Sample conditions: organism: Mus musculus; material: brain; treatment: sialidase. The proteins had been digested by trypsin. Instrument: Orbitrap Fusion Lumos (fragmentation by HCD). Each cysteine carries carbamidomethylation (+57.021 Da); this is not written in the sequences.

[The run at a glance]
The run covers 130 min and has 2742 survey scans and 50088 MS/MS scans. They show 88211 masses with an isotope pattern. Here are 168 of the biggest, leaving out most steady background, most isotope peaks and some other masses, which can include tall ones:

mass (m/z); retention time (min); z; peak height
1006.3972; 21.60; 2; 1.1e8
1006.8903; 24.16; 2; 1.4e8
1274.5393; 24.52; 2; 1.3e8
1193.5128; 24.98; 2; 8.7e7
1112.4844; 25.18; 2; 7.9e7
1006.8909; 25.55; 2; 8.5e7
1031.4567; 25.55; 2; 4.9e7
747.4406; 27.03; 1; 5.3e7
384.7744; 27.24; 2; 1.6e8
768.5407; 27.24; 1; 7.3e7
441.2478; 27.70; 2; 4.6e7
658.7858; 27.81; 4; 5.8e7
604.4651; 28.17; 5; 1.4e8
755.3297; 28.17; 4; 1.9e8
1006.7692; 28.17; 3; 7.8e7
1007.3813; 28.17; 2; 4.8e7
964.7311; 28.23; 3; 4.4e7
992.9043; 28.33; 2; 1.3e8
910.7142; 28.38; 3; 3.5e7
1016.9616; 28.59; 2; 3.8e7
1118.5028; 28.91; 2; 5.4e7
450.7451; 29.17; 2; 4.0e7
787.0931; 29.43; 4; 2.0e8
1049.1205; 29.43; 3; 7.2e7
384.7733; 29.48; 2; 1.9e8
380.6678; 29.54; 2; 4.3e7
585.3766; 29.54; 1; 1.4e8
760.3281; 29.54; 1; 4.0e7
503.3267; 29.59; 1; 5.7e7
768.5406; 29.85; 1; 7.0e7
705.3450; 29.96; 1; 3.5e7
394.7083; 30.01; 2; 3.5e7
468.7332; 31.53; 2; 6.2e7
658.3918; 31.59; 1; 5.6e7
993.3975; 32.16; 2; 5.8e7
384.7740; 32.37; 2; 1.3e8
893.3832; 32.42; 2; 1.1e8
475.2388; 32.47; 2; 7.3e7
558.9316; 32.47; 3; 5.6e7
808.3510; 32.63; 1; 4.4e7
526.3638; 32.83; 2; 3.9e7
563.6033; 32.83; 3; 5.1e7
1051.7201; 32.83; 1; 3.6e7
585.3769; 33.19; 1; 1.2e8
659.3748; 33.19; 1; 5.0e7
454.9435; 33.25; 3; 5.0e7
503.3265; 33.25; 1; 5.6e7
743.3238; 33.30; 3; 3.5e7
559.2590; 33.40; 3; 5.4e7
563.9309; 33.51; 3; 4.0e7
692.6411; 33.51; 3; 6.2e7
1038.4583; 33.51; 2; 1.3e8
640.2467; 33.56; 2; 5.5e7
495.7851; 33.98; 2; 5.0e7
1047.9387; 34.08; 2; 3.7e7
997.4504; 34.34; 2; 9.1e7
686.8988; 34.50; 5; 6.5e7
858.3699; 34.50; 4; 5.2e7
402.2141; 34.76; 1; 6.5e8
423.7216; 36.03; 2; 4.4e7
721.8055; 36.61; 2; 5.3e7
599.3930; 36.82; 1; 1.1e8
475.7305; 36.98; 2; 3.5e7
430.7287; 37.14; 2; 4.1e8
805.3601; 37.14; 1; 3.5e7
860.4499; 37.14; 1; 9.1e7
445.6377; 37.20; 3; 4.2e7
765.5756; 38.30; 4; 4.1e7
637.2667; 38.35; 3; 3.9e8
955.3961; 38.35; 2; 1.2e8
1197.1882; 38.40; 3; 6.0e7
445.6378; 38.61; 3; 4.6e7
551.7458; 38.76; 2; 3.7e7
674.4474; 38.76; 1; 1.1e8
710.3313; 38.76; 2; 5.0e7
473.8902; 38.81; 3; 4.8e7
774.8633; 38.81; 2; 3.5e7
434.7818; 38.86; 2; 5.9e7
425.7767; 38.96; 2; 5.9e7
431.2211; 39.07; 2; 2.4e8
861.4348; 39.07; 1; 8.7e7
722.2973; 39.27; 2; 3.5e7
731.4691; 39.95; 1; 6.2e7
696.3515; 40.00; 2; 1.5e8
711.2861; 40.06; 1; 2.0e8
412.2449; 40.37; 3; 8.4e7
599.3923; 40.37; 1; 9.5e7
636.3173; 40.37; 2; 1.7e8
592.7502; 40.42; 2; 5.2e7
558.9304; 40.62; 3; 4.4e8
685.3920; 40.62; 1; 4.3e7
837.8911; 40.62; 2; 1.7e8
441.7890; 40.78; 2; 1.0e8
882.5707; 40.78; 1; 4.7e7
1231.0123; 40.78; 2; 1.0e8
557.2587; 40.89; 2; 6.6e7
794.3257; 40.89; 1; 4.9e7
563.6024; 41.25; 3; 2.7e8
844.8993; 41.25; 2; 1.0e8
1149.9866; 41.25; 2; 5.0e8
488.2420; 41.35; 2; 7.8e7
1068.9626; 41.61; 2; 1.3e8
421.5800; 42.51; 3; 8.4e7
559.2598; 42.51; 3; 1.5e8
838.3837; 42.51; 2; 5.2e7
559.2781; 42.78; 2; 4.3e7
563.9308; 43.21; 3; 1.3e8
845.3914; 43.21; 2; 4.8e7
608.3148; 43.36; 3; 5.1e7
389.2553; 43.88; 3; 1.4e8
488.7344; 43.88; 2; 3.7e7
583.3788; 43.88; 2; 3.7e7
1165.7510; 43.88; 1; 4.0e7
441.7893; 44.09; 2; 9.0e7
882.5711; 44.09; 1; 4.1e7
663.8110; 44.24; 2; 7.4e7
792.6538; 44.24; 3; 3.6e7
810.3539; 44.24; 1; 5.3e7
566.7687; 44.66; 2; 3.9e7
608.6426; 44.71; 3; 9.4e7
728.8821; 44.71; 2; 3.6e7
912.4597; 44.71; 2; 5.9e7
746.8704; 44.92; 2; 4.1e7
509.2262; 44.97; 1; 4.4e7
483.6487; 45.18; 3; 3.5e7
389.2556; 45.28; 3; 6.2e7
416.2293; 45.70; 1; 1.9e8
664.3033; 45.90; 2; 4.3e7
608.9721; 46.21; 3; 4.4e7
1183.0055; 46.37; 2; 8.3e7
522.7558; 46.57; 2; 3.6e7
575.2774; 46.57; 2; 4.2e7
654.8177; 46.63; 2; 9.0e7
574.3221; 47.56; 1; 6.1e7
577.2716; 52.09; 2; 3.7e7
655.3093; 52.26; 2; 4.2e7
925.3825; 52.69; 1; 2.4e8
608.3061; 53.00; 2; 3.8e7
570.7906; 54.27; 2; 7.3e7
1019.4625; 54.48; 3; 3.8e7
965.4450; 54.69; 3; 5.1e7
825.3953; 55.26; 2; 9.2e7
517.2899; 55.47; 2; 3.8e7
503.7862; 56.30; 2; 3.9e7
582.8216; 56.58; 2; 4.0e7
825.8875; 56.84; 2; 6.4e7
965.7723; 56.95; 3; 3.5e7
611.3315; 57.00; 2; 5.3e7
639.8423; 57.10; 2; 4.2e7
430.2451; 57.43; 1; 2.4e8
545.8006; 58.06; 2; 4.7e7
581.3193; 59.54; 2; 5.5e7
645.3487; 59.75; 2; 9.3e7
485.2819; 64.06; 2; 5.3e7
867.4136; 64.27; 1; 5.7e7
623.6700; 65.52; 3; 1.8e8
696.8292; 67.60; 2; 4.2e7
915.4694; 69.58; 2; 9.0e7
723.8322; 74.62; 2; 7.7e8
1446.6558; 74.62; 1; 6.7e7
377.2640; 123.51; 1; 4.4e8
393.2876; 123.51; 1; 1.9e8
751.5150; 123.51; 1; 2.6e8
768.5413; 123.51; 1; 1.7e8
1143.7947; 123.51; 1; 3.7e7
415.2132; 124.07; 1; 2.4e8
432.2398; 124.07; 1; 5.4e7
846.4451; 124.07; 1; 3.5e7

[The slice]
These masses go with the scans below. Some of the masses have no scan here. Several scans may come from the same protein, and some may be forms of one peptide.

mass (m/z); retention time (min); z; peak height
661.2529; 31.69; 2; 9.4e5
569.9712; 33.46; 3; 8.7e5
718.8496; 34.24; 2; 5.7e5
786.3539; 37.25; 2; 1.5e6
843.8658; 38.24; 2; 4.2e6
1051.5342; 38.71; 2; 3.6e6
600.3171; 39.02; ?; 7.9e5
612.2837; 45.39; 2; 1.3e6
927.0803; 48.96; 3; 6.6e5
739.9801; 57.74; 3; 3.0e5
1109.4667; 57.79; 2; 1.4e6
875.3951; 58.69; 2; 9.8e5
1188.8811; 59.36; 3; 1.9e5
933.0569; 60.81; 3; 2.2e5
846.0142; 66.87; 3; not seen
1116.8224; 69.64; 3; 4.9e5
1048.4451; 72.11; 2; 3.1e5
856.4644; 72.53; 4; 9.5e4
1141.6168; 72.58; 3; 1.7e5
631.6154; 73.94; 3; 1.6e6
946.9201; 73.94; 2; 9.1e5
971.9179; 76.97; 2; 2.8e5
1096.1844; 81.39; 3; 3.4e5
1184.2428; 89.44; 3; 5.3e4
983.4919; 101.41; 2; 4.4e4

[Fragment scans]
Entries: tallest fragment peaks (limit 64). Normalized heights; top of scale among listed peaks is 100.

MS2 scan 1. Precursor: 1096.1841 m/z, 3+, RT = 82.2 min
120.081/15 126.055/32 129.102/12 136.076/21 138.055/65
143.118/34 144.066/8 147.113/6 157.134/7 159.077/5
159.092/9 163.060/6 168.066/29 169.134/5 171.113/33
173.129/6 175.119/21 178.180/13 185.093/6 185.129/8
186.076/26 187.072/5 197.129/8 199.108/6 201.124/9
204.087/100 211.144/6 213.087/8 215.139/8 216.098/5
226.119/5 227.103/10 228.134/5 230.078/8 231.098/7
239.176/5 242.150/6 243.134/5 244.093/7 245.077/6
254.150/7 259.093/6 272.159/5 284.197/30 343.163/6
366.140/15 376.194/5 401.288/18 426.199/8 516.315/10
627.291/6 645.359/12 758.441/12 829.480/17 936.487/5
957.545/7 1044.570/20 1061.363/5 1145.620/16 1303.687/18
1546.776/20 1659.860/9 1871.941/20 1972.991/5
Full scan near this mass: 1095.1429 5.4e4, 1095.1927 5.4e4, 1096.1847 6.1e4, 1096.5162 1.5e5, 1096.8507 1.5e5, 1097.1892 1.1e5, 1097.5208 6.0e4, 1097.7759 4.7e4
Marked peaks: 175.119: y1, 401.288: y3, 516.315: y4, 957.545: y8, 1044.570: y9, 1145.620: y10, 1303.687: y12, 1546.776: y15, 1659.860: y16, 1871.941: y18, 1972.991: y19, 171.113: b2, 284.197: b3, 143.118: a2, 228.134: internal IGG, 244.093: internal GGQ[+0.9840], 254.150: internal LAS-H2O, 272.159: internal LAS, 343.163: internal DIGG
Best candidate: AVLASMDNEN[+0.9840]MHTPDIGGQ[+0.9840]GTTSEAIQDIIR
Confidence in the match: 40%
Also possible: AVLASMDN[+0.9840]ENMHTPDIGGQ[+0.9840]GTTSEAIQDIIR, probability 35%; AVLASMDNENMHTPDIGGQ[+0.9840]GTTSEAIQDIIR at M+1, probability 5%; none of these, probability 20%
From: Isocitrate dehydrogenase [NAD] subunit gamma, mitochondrial (IDH3G, Q58CP0, Bos taurus), if the peptide is right

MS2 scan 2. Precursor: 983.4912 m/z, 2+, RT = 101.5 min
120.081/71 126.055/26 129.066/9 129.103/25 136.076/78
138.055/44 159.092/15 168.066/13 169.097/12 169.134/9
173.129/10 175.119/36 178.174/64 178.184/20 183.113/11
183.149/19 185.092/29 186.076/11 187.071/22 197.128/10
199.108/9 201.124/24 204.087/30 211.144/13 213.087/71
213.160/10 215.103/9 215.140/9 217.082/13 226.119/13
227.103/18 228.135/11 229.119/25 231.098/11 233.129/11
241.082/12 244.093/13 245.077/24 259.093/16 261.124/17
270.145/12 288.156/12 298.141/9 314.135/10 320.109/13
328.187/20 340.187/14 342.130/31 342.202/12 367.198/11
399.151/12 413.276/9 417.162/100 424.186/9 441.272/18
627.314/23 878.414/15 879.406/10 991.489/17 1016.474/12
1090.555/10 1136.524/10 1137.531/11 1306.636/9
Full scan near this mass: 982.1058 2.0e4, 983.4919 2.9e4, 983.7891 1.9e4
Marked peaks: 320.109: y3, 417.162: y4, 213.160: b2, 328.187: b3, 441.272: b4, 187.071: y2-H2O, 399.151: y4-H2O, 413.276: a4, 342.130: internal PDE, 342.202: internal DIL, 120.081: imm. F, 136.076: imm. Y
Best candidate: IVDILYATDEGFVIPDEG
Confidence in the match: 80%
Also possible: none of these, probability 20%
From: Microtubule-associated protein RP/EB family member 1 (Mapre1, Q61166), if the peptide is right

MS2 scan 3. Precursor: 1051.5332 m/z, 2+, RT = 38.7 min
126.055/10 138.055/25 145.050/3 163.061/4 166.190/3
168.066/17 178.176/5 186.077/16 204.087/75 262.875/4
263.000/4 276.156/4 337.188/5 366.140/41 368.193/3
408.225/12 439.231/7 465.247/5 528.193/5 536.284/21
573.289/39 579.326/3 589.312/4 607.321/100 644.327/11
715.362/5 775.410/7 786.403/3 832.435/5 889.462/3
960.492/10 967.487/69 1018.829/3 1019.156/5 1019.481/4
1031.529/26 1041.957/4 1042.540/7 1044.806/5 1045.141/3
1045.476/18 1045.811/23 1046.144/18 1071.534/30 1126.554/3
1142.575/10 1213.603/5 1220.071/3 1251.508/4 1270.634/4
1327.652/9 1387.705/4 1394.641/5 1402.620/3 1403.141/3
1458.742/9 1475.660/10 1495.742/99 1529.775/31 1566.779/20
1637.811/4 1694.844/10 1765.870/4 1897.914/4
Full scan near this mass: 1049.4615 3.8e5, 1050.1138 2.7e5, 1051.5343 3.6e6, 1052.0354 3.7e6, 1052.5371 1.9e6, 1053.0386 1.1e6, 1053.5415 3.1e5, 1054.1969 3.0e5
Marked peaks: no ion series assigned
Best candidate: no peptide assigned

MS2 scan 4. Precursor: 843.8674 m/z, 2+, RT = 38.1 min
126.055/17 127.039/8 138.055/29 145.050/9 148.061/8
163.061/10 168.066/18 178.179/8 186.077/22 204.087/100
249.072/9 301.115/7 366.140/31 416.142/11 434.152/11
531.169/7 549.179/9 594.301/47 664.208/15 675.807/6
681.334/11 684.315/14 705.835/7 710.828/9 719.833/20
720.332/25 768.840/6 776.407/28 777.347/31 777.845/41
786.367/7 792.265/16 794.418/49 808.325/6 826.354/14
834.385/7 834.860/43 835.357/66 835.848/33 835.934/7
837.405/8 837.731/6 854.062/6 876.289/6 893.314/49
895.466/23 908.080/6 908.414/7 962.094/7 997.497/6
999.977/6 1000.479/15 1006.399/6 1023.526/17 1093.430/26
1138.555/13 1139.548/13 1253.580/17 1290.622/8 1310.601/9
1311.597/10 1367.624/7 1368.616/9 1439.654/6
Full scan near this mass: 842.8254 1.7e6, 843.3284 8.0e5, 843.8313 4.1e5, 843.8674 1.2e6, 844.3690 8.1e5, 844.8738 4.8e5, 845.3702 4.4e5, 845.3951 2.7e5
Marked peaks: 249.072: y2, 434.152: y5, 549.179: y6, 664.208: y7, 792.265: y8, 893.314: y9, 1006.399: y10, 1093.430: y11, 594.301: b7, 681.334: b8, 794.418: b9, 895.466: b10, 1023.526: b11, 1138.555: b12, 1253.580: b13, 1310.601: b14, 1367.624: b15, 684.315: b15++, 719.833: b16++, 777.347: b17++, 416.142: y5-H2O, 531.169: y6-H2O, 876.289: y9-NH3, 776.407: b9-H2O, 675.807: b15-NH3++, 710.828: b16-H2O++, 768.840: b17-NH3++, 834.860: prec-H2O++, 835.357: prec-NH3++, 301.115: internal DGGA, 720.332: b16++ iso1, 777.845: b17++ iso1, 1139.548: b12 iso1, 1311.597: b14 iso1, 1368.616: b15 iso1
Best candidate: ASAGHAVSITQDDGGADD
Confidence in the match: 99%
From: Src substrate cortactin (Cttn, Q60598)

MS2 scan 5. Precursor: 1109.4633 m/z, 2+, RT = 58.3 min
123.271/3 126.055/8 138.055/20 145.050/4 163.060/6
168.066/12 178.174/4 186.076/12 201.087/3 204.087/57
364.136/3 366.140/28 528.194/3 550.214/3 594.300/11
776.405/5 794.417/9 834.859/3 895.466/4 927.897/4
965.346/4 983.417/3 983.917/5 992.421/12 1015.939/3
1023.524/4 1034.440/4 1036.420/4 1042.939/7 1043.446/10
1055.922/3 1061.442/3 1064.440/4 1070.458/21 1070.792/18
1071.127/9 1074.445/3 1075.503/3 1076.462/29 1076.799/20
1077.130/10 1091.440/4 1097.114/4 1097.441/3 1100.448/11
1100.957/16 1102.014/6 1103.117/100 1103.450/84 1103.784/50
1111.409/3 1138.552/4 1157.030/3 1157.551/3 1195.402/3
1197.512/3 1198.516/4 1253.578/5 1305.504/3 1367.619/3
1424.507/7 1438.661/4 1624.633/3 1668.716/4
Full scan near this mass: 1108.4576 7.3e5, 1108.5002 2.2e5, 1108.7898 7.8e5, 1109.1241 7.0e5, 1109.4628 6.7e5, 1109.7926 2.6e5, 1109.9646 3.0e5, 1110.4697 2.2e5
Relative to scan 4, this peptide measures about 531.19 Da heavier. The peaks in common include scan 4's b7, b9, b10, b11, b12, b13 and b15. Shifted by that mass, divided by the ion's charge: scan 4's b17++ to 1042.939 (b21++ here), y5 to 965.346 (y9 here), y7 to 1195.402 (y11 here), y9 to 1424.507 (y13 here), y11 to 1624.633 (y15 here).
Marked peaks: 364.136: y3, 550.214: y4, 965.346: y9, 1195.402: y11, 1424.507: y13, 1624.633: y15, 594.300: b7, 794.417: b9, 895.466: b10, 1023.524: b11, 1138.552: b12, 1253.578: b13, 1367.619: b15, 1438.661: b16, 1668.716: b18, 834.859: b18++, 927.897: b19++, 992.421: b20++, 1042.939: b21++, 776.405: b9-H2O, 983.417: b20-H2O++, 983.917: b20-NH3++, 1034.440: b21-NH3++, 1100.448: prec-H2O++, 1100.957: prec-NH3++, 1043.446: b21++ iso1
Best candidate: ASAGHAVSITQDDGGADDWETD
Confidence in the match: 99%
From: Src substrate cortactin (Cttn, Q60598)

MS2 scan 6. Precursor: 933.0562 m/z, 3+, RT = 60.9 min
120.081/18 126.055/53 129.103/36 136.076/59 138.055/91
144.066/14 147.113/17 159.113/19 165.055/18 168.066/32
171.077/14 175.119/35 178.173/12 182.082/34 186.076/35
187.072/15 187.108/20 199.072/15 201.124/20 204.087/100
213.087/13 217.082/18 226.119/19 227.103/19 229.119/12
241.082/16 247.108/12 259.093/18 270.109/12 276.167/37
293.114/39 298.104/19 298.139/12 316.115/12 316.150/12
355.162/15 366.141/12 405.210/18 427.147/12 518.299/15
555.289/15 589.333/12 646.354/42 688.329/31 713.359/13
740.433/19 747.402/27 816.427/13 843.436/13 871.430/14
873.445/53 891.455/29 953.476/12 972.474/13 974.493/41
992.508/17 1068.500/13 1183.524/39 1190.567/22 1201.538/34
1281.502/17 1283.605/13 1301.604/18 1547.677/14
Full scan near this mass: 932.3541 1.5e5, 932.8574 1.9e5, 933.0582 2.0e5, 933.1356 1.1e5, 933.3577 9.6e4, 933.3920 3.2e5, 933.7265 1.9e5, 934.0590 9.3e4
Marked peaks: 175.119: y1, 276.167: y2, 405.210: y3, 518.299: y4, 589.333: y5, 646.354: y6, 747.402: y7, 316.150: b3, 688.329: b6, 1281.502: b11, 816.427: y8-H3PO4, 873.445: y9-H3PO4, 974.493: y10-H3PO4, 1190.567: y12-H3PO4, 298.139: b3-H2O, 953.476: b9-H3PO4, 1068.500: b10-H3PO4, 1183.524: b11-H3PO4
Best candidate: SDISERPS[+79.9663]VDDVESETGS[+79.9663]TGALETR
Confidence in the match: 80%
Also possible: SDIS[+79.9663]ERPSVDDVESETGS[+79.9663]TGALETR, probability 5%; none of these, probability 15%
The fragments leave the site open.
From: Phospholipid transfer protein C2CD2L (C2cd2l, Q80X80)

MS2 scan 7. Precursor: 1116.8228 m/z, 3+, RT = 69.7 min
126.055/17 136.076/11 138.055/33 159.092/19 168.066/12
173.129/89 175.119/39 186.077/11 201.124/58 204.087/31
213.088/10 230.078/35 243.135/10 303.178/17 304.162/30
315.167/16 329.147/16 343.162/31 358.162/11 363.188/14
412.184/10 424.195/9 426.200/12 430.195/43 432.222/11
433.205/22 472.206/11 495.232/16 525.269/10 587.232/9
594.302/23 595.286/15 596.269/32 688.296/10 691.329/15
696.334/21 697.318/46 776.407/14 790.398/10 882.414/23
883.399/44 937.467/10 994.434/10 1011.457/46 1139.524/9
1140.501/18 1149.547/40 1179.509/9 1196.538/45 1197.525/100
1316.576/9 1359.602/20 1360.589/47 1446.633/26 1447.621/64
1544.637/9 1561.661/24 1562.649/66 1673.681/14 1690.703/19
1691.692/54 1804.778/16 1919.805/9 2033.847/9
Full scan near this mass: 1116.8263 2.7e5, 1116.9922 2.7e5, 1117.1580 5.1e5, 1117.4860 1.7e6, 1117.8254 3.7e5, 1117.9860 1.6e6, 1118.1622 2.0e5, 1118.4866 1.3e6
Marked peaks: 363.188: y3, 691.329: y6, 790.398: y7, 937.467: y8, 1149.547: y10, 424.195: b5, 495.232: b6, 594.302: b7, 776.407: b9-H2O, 159.092: imm. W
Best candidate: ASAGHAVSITQDDGGADDWETDPDFVNDVSEK
Confidence in the match: 90%
From: Src substrate cortactin (Cttn, Q60598)

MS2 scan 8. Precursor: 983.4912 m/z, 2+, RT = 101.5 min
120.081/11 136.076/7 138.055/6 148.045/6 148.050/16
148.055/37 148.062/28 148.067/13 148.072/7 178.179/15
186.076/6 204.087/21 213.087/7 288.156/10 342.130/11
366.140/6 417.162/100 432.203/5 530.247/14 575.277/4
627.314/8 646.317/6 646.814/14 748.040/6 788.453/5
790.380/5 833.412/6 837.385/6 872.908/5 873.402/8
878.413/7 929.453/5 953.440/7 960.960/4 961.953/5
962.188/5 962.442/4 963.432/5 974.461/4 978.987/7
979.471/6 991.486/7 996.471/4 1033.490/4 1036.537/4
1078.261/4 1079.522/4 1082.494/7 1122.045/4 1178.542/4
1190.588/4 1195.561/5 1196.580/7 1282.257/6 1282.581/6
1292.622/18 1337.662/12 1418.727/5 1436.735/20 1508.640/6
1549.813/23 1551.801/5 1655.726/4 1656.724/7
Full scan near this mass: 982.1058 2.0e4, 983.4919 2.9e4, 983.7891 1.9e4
Marked peaks: 417.162: y4, 530.247: y5, 833.412: y8, 962.442: y9, 1178.542: y11, 788.453: b7, 1190.588: b11, 1337.662: b12, 1436.735: b13, 1549.813: b14, 1418.727: b13-H2O, 342.130: internal PDE, 120.081: imm. F, 136.076: imm. Y
Best candidate: IVDILYATDEGFVIPDEG
Confidence in the match: 90%
From: Microtubule-associated protein RP/EB family member 1 (Mapre1, Q61166)

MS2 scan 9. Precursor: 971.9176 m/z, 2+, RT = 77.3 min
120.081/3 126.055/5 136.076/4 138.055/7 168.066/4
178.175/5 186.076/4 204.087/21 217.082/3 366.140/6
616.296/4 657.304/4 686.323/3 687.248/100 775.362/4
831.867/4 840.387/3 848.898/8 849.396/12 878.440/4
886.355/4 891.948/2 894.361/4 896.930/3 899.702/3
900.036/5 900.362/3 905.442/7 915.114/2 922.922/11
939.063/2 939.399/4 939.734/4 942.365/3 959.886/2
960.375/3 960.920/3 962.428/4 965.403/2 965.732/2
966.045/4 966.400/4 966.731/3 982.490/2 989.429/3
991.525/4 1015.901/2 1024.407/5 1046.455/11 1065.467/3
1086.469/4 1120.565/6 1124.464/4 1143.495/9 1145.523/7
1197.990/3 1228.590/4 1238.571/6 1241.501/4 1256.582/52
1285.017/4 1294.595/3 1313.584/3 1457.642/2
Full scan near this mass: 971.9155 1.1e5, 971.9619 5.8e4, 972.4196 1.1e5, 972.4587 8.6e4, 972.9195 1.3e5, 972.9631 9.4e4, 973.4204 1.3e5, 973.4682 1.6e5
Marked peaks: 687.248: y6, 1086.469: b9, 1143.495: b10, 1256.582: b11, 1238.571: b11-H2O, 1228.590: a11
Best candidate: PSQWTDEELGIPPDDED
Confidence in the match: 35%
Also possible: none of these, probability 65%
From: NADH dehydrogenase [ubiquinone] 1 beta subcomplex subunit 2, mitochondrial (Ndufb2, Q9CPU2), if the peptide is right

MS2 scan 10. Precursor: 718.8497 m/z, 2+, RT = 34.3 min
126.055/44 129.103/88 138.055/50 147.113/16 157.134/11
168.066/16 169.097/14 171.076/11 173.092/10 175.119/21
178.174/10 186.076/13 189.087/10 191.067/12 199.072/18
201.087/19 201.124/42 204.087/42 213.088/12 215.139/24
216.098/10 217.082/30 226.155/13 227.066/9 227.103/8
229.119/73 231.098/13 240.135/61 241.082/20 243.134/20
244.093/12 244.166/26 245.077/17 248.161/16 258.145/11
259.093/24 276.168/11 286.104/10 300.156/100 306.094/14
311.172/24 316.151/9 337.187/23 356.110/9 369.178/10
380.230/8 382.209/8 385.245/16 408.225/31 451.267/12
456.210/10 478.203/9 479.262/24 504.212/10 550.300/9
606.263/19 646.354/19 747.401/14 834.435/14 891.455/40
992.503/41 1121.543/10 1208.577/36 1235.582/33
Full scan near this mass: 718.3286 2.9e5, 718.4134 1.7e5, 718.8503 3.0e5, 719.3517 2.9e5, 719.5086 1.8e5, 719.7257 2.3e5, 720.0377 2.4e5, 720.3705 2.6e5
Marked peaks: 175.119: y1, 276.168: y2, 646.354: y6, 747.401: y7, 834.435: y8, 891.455: y9, 992.503: y10, 1121.543: y11, 1208.577: y12, 229.119: b2, 316.151: b3, 201.124: a2
Best candidate: VESETGSTGALETR
Confidence in the match: 99%
From: Phospholipid transfer protein C2CD2L (C2cd2l, Q80X80)

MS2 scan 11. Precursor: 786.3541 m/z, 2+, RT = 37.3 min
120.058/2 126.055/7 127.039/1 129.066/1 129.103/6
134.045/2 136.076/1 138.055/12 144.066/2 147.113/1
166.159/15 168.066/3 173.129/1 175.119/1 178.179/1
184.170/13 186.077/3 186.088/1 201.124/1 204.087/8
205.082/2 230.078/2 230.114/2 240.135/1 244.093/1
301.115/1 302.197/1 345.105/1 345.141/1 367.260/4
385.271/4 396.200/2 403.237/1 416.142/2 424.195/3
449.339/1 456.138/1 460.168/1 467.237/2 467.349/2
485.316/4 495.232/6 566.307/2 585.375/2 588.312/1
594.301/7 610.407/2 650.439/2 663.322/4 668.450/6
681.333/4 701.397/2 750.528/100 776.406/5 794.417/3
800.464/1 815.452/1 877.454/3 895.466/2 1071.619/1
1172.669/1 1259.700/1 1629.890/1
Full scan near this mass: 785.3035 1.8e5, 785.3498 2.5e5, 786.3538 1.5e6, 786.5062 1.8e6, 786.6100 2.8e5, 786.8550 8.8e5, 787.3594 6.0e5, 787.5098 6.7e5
Against scan 4, the neutral mass is about 115.03 Da lighter. Recurring here: scan 4's b7, b8, b9 and b10. Moved by the same mass: that scan's y2 to 134.045 (y1 here).
Marked peaks: 134.045: y1, 205.082: y2, 230.114: b3, 424.195: b5, 495.232: b6, 594.301: b7, 681.333: b8, 794.417: b9, 895.466: b10, 244.093: y3-H2O, 301.115: y4-H2O, 416.142: y5-H2O, 663.322: b8-H2O, 776.406: b9-H2O, 877.454: b10-H2O, 396.200: a5, 467.237: a6, 566.307: a7
Best candidate: ASAGHAVSITQDDGGAD
Confidence in the match: 99%
From: Src substrate cortactin (Cttn, Q60598)

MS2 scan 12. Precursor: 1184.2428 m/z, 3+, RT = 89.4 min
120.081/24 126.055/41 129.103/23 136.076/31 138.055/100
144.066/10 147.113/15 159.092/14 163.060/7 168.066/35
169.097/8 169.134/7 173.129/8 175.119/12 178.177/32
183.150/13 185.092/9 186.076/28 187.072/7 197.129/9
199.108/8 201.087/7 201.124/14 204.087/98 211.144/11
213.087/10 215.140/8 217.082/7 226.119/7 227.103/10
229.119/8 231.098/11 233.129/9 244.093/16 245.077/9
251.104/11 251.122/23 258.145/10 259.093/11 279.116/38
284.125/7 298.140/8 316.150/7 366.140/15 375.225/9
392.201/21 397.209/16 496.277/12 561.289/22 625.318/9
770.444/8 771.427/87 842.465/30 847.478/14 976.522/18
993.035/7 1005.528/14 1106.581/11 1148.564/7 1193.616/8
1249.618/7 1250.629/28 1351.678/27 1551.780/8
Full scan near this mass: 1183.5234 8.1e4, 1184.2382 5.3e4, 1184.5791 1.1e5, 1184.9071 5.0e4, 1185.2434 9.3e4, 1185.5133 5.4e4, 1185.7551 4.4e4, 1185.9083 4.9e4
Marked peaks: 147.113: y1, 771.427: y7, 842.465: y8, 1005.528: y9, 1106.581: y10, 1193.616: y11, 1250.629: y12, 1351.678: y13, 1249.618: b11, 625.318: b11++, 129.103: y1-H2O, 284.125: internal PEG, 298.140: internal APE, 120.081: imm. F, 136.076: imm. Y
Best candidate: M[+15.9949]FIIDKVDGDVCSLNEFSITGSTYAPEGEVLK
Confidence in the match: 90%
From: Sarcoplasmic/endoplasmic reticulum calcium ATPase 1 (Atp2a1, Q8R429)

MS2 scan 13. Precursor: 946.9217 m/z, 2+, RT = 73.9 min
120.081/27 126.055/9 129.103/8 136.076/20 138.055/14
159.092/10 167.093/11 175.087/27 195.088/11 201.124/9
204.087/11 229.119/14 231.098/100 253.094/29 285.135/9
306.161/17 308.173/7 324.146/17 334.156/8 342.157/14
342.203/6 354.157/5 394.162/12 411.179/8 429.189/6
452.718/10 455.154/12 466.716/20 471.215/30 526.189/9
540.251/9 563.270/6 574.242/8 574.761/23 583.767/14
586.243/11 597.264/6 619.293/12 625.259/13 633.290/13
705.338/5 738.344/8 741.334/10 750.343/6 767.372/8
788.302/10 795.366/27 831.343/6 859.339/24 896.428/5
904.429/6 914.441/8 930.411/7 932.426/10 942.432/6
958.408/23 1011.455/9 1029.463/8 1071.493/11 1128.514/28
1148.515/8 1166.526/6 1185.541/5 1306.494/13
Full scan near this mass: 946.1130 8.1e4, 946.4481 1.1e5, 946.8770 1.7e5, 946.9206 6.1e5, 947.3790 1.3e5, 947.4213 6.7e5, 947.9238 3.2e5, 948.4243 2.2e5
Marked peaks: 231.098: y2, 394.162: y3, 334.156: b2, 471.215: b3, 586.243: b4, 788.302: b6, 859.339: b7, 958.408: b8, 1071.493: b9, 1128.514: b10, 633.290: b11++, 750.343: b13++, 741.334: b13-H2O++, 306.161: a2, 831.343: a7, 930.411: a8, 167.093: internal GH-CO, 195.088: internal GH, 253.094: internal HD, 285.135: internal HF, 308.173: internal LGH, 324.146: internal WH, 342.157: internal GHF, 429.189: internal GHFS, 455.154: internal HDSD, 120.081: imm. F, 136.076: imm. Y, 159.092: imm. W
Best candidate: FWHDSDAVLGHFSYPD
Confidence in the match: 99%
From: NADH dehydrogenase [ubiquinone] 1 beta subcomplex subunit 2, mitochondrial (Ndufb2, Q9CPU2)

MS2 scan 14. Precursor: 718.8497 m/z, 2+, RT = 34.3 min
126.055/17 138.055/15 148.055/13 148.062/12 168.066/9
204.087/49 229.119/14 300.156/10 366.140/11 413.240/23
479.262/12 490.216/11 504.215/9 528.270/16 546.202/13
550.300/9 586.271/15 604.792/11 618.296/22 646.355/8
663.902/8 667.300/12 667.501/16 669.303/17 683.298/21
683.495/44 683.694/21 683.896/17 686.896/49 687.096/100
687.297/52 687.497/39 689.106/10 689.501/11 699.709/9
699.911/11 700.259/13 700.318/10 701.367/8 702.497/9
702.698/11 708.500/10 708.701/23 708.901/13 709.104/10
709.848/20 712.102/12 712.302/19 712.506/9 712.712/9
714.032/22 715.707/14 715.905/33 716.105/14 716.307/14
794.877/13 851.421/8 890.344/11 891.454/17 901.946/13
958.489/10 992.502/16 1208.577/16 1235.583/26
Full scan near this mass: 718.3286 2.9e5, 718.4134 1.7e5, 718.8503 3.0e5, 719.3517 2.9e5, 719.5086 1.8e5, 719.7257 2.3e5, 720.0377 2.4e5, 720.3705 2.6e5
The same precursor as scan 10 and at about the same time. The peaks in common include that scan's b2, y6, y9, y10 and y12.
Marked peaks: 646.355: y6, 891.454: y9, 992.502: y10, 1208.577: y12, 604.792: y12++, 229.119: b2, 709.848: prec-H2O++
Best candidate: VESETGSTGALETR
Confidence in the match: 80%
Also possible: none of these, probability 20%
From: Phospholipid transfer protein C2CD2L (C2cd2l, Q80X80), if the peptide is right

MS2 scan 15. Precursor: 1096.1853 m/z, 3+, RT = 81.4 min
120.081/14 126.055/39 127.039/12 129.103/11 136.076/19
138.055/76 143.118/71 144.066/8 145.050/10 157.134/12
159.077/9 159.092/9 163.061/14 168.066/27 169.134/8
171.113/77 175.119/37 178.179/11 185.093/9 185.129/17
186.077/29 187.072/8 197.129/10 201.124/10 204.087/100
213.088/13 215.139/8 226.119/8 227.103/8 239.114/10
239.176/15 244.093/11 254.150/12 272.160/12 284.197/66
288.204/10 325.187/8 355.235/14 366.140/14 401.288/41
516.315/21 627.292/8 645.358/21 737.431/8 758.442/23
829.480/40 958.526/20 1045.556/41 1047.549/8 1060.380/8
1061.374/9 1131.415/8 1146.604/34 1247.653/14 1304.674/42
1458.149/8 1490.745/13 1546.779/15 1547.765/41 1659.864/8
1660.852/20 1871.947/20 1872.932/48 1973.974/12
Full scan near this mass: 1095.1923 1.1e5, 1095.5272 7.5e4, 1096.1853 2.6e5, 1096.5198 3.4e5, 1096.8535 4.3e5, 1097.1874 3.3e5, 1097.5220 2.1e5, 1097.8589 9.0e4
Marked peaks: 175.119: y1, 288.204: y2, 401.288: y3, 516.315: y4, 645.358: y5, 758.442: y6, 829.480: y7, 958.526: y8, 1045.556: y9, 1146.604: y10, 1247.653: y11, 1304.674: y12, 1490.745: y14, 1547.765: y15, 1660.852: y16, 1872.932: y18, 1973.974: y19, 171.113: b2, 284.197: b3, 355.235: b4, 1458.149: y27-NH3++, 143.118: a2, 157.134: internal LA-CO, 159.077: internal AS, 185.093: internal PD-CO, 185.129: internal LA, 187.072: internal GQ[+0.9840], 213.088: internal PD, 239.114: internal HT, 244.093: internal NE, 254.150: internal LAS-H2O, 272.160: internal LAS
Best candidate: AVLASMDNENMHTPDIGGQ[+0.9840]GTTSEAIQ[+0.9840]DIIR
Confidence in the match: 90%
From: Isocitrate dehydrogenase [NAD] subunit gamma, mitochondrial (IDH3G, Q58CP0, Bos taurus)

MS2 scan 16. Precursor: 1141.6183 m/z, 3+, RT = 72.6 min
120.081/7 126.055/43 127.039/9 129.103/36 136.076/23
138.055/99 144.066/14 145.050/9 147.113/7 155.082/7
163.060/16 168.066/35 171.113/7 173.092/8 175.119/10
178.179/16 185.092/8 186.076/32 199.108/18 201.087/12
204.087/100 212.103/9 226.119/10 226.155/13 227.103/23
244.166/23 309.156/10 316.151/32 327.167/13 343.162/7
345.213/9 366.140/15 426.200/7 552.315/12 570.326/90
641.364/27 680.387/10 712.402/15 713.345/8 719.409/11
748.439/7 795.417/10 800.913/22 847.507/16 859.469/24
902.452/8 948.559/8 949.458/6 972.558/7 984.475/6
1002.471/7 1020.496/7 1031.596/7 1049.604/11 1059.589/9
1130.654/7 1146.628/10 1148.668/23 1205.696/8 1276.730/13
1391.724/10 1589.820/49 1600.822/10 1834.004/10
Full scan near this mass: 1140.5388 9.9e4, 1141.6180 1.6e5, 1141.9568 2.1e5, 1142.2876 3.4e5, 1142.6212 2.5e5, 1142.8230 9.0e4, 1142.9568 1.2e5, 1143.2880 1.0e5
Marked peaks: 147.113: y1, 244.166: y2, 345.213: y3, 570.326: y6, 641.364: y7, 712.402: y8, 859.469: y9, 972.558: y10, 1059.589: y11, 1146.628: y12, 1391.724: y15, 1589.820: y17, 795.417: y17++, 226.155: b2, 748.439: b8, 847.507: b9, 948.559: b10, 1049.604: b11, 1148.668: b12, 1205.696: b13, 1276.730: b14, 1834.004: b21, 129.103: y1-H2O, 552.315: y6-H2O, 1031.596: b11-H2O, 1130.654: b12-H2O, 680.387: b15-H2O++, 226.119: internal APG, 327.167: internal PGAT, 343.162: internal PTGS, 120.081: imm. F
Best candidate: KPPPGSLAVTTVGATAAGSGLPTGSTSSIFAAPGATPK
Confidence in the match: 99%
From: Neurobeachin (Nbea, Q9EPN1)

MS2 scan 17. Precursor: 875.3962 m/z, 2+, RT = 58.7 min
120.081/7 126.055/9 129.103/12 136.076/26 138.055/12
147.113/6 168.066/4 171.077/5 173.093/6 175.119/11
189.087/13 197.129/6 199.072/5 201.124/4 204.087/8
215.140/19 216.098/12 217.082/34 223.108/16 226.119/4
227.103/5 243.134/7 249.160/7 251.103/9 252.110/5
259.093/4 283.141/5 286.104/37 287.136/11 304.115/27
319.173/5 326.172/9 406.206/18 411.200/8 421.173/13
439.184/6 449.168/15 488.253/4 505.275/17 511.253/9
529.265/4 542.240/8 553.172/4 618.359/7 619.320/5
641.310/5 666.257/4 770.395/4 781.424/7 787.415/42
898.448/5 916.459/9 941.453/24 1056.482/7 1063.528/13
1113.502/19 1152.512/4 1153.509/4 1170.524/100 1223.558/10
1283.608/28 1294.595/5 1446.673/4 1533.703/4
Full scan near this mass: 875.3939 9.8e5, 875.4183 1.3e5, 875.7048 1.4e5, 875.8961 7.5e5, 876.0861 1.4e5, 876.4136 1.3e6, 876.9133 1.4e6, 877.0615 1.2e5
Marked peaks: 175.119: y1, 319.173: y3, 406.206: y4, 505.275: y5, 618.359: y6, 781.424: y7, 941.453: y8, 1056.482: y9, 1113.502: y10, 1170.524: y11, 1283.608: y12, 1446.673: y13, 1533.703: y14, 217.082: b2, 304.115: b3, 488.253: y5-NH3, 1152.512: y11-H2O, 199.072: b2-H2O, 286.104: b3-H2O, 449.168: b4-H2O, 189.087: a2, 223.108: internal SY-CO, 251.103: internal SY, 136.076: imm. Y, 1153.509: y11-H2O iso1
Best candidate: SESYIGGDCYIVSGSR
Confidence in the match: 99%
From: Neurobeachin (Nbea, Q9EPN1)

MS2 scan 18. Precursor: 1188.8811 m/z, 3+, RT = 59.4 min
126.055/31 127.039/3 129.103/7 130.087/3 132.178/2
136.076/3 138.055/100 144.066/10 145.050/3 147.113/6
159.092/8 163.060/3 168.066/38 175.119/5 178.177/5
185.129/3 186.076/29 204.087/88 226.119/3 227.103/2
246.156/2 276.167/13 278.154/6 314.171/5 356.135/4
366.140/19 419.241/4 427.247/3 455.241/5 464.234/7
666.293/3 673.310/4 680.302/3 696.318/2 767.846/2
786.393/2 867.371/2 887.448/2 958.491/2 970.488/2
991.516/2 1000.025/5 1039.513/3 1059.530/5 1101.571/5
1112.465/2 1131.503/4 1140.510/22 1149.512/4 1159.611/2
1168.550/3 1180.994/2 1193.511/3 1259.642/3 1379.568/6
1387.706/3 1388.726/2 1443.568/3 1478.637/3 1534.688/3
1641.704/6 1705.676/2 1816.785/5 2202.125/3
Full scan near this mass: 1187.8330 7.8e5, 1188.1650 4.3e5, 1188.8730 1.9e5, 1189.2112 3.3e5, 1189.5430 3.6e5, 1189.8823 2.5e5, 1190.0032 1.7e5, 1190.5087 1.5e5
Marked peaks: 175.119: y1, 419.241: y3, 786.393: y6, 887.448: y7, 958.491: y8, 1059.530: y9, 1259.642: y11, 1387.706: y12, 129.103: a2, 138.055: HexNAc fragment, 144.066: HexNAc fragment, 168.066: HexNAc-2H2O, 186.076: HexNAc-H2O, 204.087: HexNAc, 366.140: HexHexNAc, 1000.025: Y0++, 1101.571: Y1++, 2202.125: Y1, 136.076: imm. Y
Best candidate: VGVNKNQTVTATFGYPFR plus an N-glycan near 1566 Da; its composition is open
Confidence in the match: 90%
From: Synaptophysin-like protein 1 (Sypl1, O09117)

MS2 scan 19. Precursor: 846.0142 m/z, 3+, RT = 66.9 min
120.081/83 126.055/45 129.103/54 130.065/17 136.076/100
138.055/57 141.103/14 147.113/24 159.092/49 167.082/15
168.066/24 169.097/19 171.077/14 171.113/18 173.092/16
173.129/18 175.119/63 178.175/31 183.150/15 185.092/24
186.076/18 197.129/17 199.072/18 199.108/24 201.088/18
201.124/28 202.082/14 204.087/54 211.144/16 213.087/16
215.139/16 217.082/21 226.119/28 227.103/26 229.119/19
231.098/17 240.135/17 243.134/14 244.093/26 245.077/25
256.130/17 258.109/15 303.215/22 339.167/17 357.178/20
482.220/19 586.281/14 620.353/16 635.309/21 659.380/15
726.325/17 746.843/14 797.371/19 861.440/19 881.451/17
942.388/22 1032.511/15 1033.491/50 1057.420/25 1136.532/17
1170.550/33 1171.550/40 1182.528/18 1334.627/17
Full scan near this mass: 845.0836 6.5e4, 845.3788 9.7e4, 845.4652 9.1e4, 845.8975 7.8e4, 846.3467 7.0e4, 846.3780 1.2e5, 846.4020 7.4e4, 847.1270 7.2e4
Marked peaks: 175.119: y1, 482.220: y3, 942.388: y7, 1057.420: y8, 227.103: b2, 199.108: a2, 256.130: a3, 120.081: imm. F, 136.076: imm. Y, 159.092: imm. W
Best candidate: PEGSSPGTSESWNYDSNCVFCR
Confidence in the match: 60%
Also possible: none of these, probability 40%
From: Adenosine 5'-monophosphoramidase HINT3 (Hint3, Q9CPS6), if the peptide is right

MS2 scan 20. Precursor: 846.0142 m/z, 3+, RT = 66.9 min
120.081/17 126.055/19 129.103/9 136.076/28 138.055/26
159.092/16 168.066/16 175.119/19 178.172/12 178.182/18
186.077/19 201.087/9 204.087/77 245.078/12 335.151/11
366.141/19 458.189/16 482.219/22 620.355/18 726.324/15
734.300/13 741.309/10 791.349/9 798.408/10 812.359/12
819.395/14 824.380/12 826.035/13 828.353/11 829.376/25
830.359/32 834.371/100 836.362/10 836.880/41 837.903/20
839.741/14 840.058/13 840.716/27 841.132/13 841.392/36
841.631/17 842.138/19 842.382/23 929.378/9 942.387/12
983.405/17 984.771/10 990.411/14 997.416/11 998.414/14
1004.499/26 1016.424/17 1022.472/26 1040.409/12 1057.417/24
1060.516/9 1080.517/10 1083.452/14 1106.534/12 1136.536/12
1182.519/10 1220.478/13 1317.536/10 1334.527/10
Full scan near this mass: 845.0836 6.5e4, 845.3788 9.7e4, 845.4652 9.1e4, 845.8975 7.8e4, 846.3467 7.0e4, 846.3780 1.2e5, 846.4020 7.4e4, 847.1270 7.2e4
Marked peaks: 175.119: y1, 335.151: y2, 482.219: y3, 741.309: y5, 942.387: y7, 1057.417: y8, 1220.478: y9, 1334.527: y10, 1083.452: y18++, 458.189: b5, 929.378: b10, 1016.424: b11, 1040.409: y8-NH3, 998.414: b11-H2O, 120.081: imm. F, 136.076: imm. Y, 159.092: imm. W
Best candidate: PEGSSPGTSESWNYDSNCVFCR
Confidence in the match: 98%
From: Adenosine 5'-monophosphoramidase HINT3 (Hint3, Q9CPS6)

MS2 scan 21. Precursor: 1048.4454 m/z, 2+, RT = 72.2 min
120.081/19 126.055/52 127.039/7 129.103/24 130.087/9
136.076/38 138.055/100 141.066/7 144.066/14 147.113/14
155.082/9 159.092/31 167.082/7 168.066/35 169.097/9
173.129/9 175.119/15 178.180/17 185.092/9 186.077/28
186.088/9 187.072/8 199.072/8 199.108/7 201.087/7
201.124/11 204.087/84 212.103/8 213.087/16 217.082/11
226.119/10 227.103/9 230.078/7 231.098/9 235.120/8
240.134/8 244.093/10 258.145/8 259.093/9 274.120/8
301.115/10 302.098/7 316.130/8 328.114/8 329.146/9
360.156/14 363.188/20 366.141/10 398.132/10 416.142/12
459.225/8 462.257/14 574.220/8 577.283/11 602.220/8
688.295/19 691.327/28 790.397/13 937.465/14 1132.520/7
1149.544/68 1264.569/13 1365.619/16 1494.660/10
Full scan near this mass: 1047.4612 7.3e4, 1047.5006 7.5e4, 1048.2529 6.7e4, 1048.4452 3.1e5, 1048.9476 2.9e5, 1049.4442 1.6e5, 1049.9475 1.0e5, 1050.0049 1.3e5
Compared with scan 7, the neutral mass is about 1252.57 Da lighter. Recurring here: that scan's y3, y6, y7, y8 and y10.
Marked peaks: 147.113: y1, 363.188: y3, 462.257: y4, 577.283: y5, 691.327: y6, 790.397: y7, 937.465: y8, 1149.544: y10, 1264.569: y11, 1365.619: y12, 1494.660: y13, 186.088: b3, 301.115: b4, 416.142: b5, 602.220: b6, 129.103: y1-H2O, 130.087: y1-NH3, 258.145: y2-H2O, 1132.520: y10-NH3, 398.132: b5-H2O, 244.093: internal GAD, 302.098: internal ADD, 328.114: internal DPD, 329.146: internal VND, 360.156: internal PDF, 459.225: internal PDFV, 688.295: internal PDFVND, 120.081: imm. F, 159.092: imm. W
Best candidate: GGADDWETDPDFVNDVSEK
Confidence in the match: 99%
From: Src substrate cortactin (Cttn, Q60598)

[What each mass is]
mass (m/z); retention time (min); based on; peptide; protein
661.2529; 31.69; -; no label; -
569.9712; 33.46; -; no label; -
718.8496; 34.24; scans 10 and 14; VESETGSTGALETR; C2cd2l
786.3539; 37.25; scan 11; ASAGHAVSITQDDGGAD; Cttn
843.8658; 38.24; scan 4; ASAGHAVSITQDDGGADD; Cttn
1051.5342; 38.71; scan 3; no label; -
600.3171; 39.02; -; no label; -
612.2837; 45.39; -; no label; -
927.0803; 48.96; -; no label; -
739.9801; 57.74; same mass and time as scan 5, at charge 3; ASAGHAVSITQDDGGADDWETD; Cttn
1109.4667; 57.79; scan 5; ASAGHAVSITQDDGGADDWETD; Cttn
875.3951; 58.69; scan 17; SESYIGGDCYIVSGSR; Nbea
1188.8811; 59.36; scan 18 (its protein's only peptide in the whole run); VGVNKNQTVTATFGYPFR with an N-glycan of about 1566 Da, composition not settled; Sypl1 (rests on one peptide)
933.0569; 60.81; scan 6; SDISERPS[+79.9663]VDDVESETGS[+79.9663]TGALETR (site uncertain); C2cd2l
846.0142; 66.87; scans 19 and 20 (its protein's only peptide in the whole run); PEGSSPGTSESWNYDSNCVFCR; Hint3 (rests on one peptide)
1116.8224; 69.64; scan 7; ASAGHAVSITQDDGGADDWETDPDFVNDVSEK; Cttn
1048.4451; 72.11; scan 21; GGADDWETDPDFVNDVSEK; Cttn
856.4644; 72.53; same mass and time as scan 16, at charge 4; KPPPGSLAVTTVGATAAGSGLPTGSTSSIFAAPGATPK; Nbea
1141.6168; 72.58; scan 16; KPPPGSLAVTTVGATAAGSGLPTGSTSSIFAAPGATPK; Nbea
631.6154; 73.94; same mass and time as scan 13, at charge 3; FWHDSDAVLGHFSYPD; Ndufb2
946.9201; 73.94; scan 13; FWHDSDAVLGHFSYPD; Ndufb2
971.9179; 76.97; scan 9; PSQWTDEELGIPPDDED (only a guess); Ndufb2, if the peptide is right
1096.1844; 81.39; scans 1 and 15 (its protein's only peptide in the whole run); AVLASMDNENMHTPDIGGQ[+0.9840]GTTSEAIQ[+0.9840]DIIR; IDH3G (rests on one peptide)
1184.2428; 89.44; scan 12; M[+15.9949]FIIDKVDGDVCSLNEFSITGSTYAPEGEVLK; Atp2a1
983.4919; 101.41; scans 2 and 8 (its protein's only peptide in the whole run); IVDILYATDEGFVIPDEG; Mapre1 (rests on one peptide)

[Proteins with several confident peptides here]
- Scans 4, 5, 7, 11 and 21: 5 peptides of Src substrate cortactin (Cttn, Q60598). These scans cover residues 4-35 of its 546 residues.
- Scans 6 and 10: 2 peptides of Phospholipid transfer protein C2CD2L (C2cd2l, Q80X80). These scans cover residues 606-630 of its 706 residues. Scan 14 may belong here too.
- Scans 16 and 17: 2 peptides of Neurobeachin (Nbea, Q9EPN1). These scans cover residues 1787-1824 and 2719-2734 of its 2936 residues.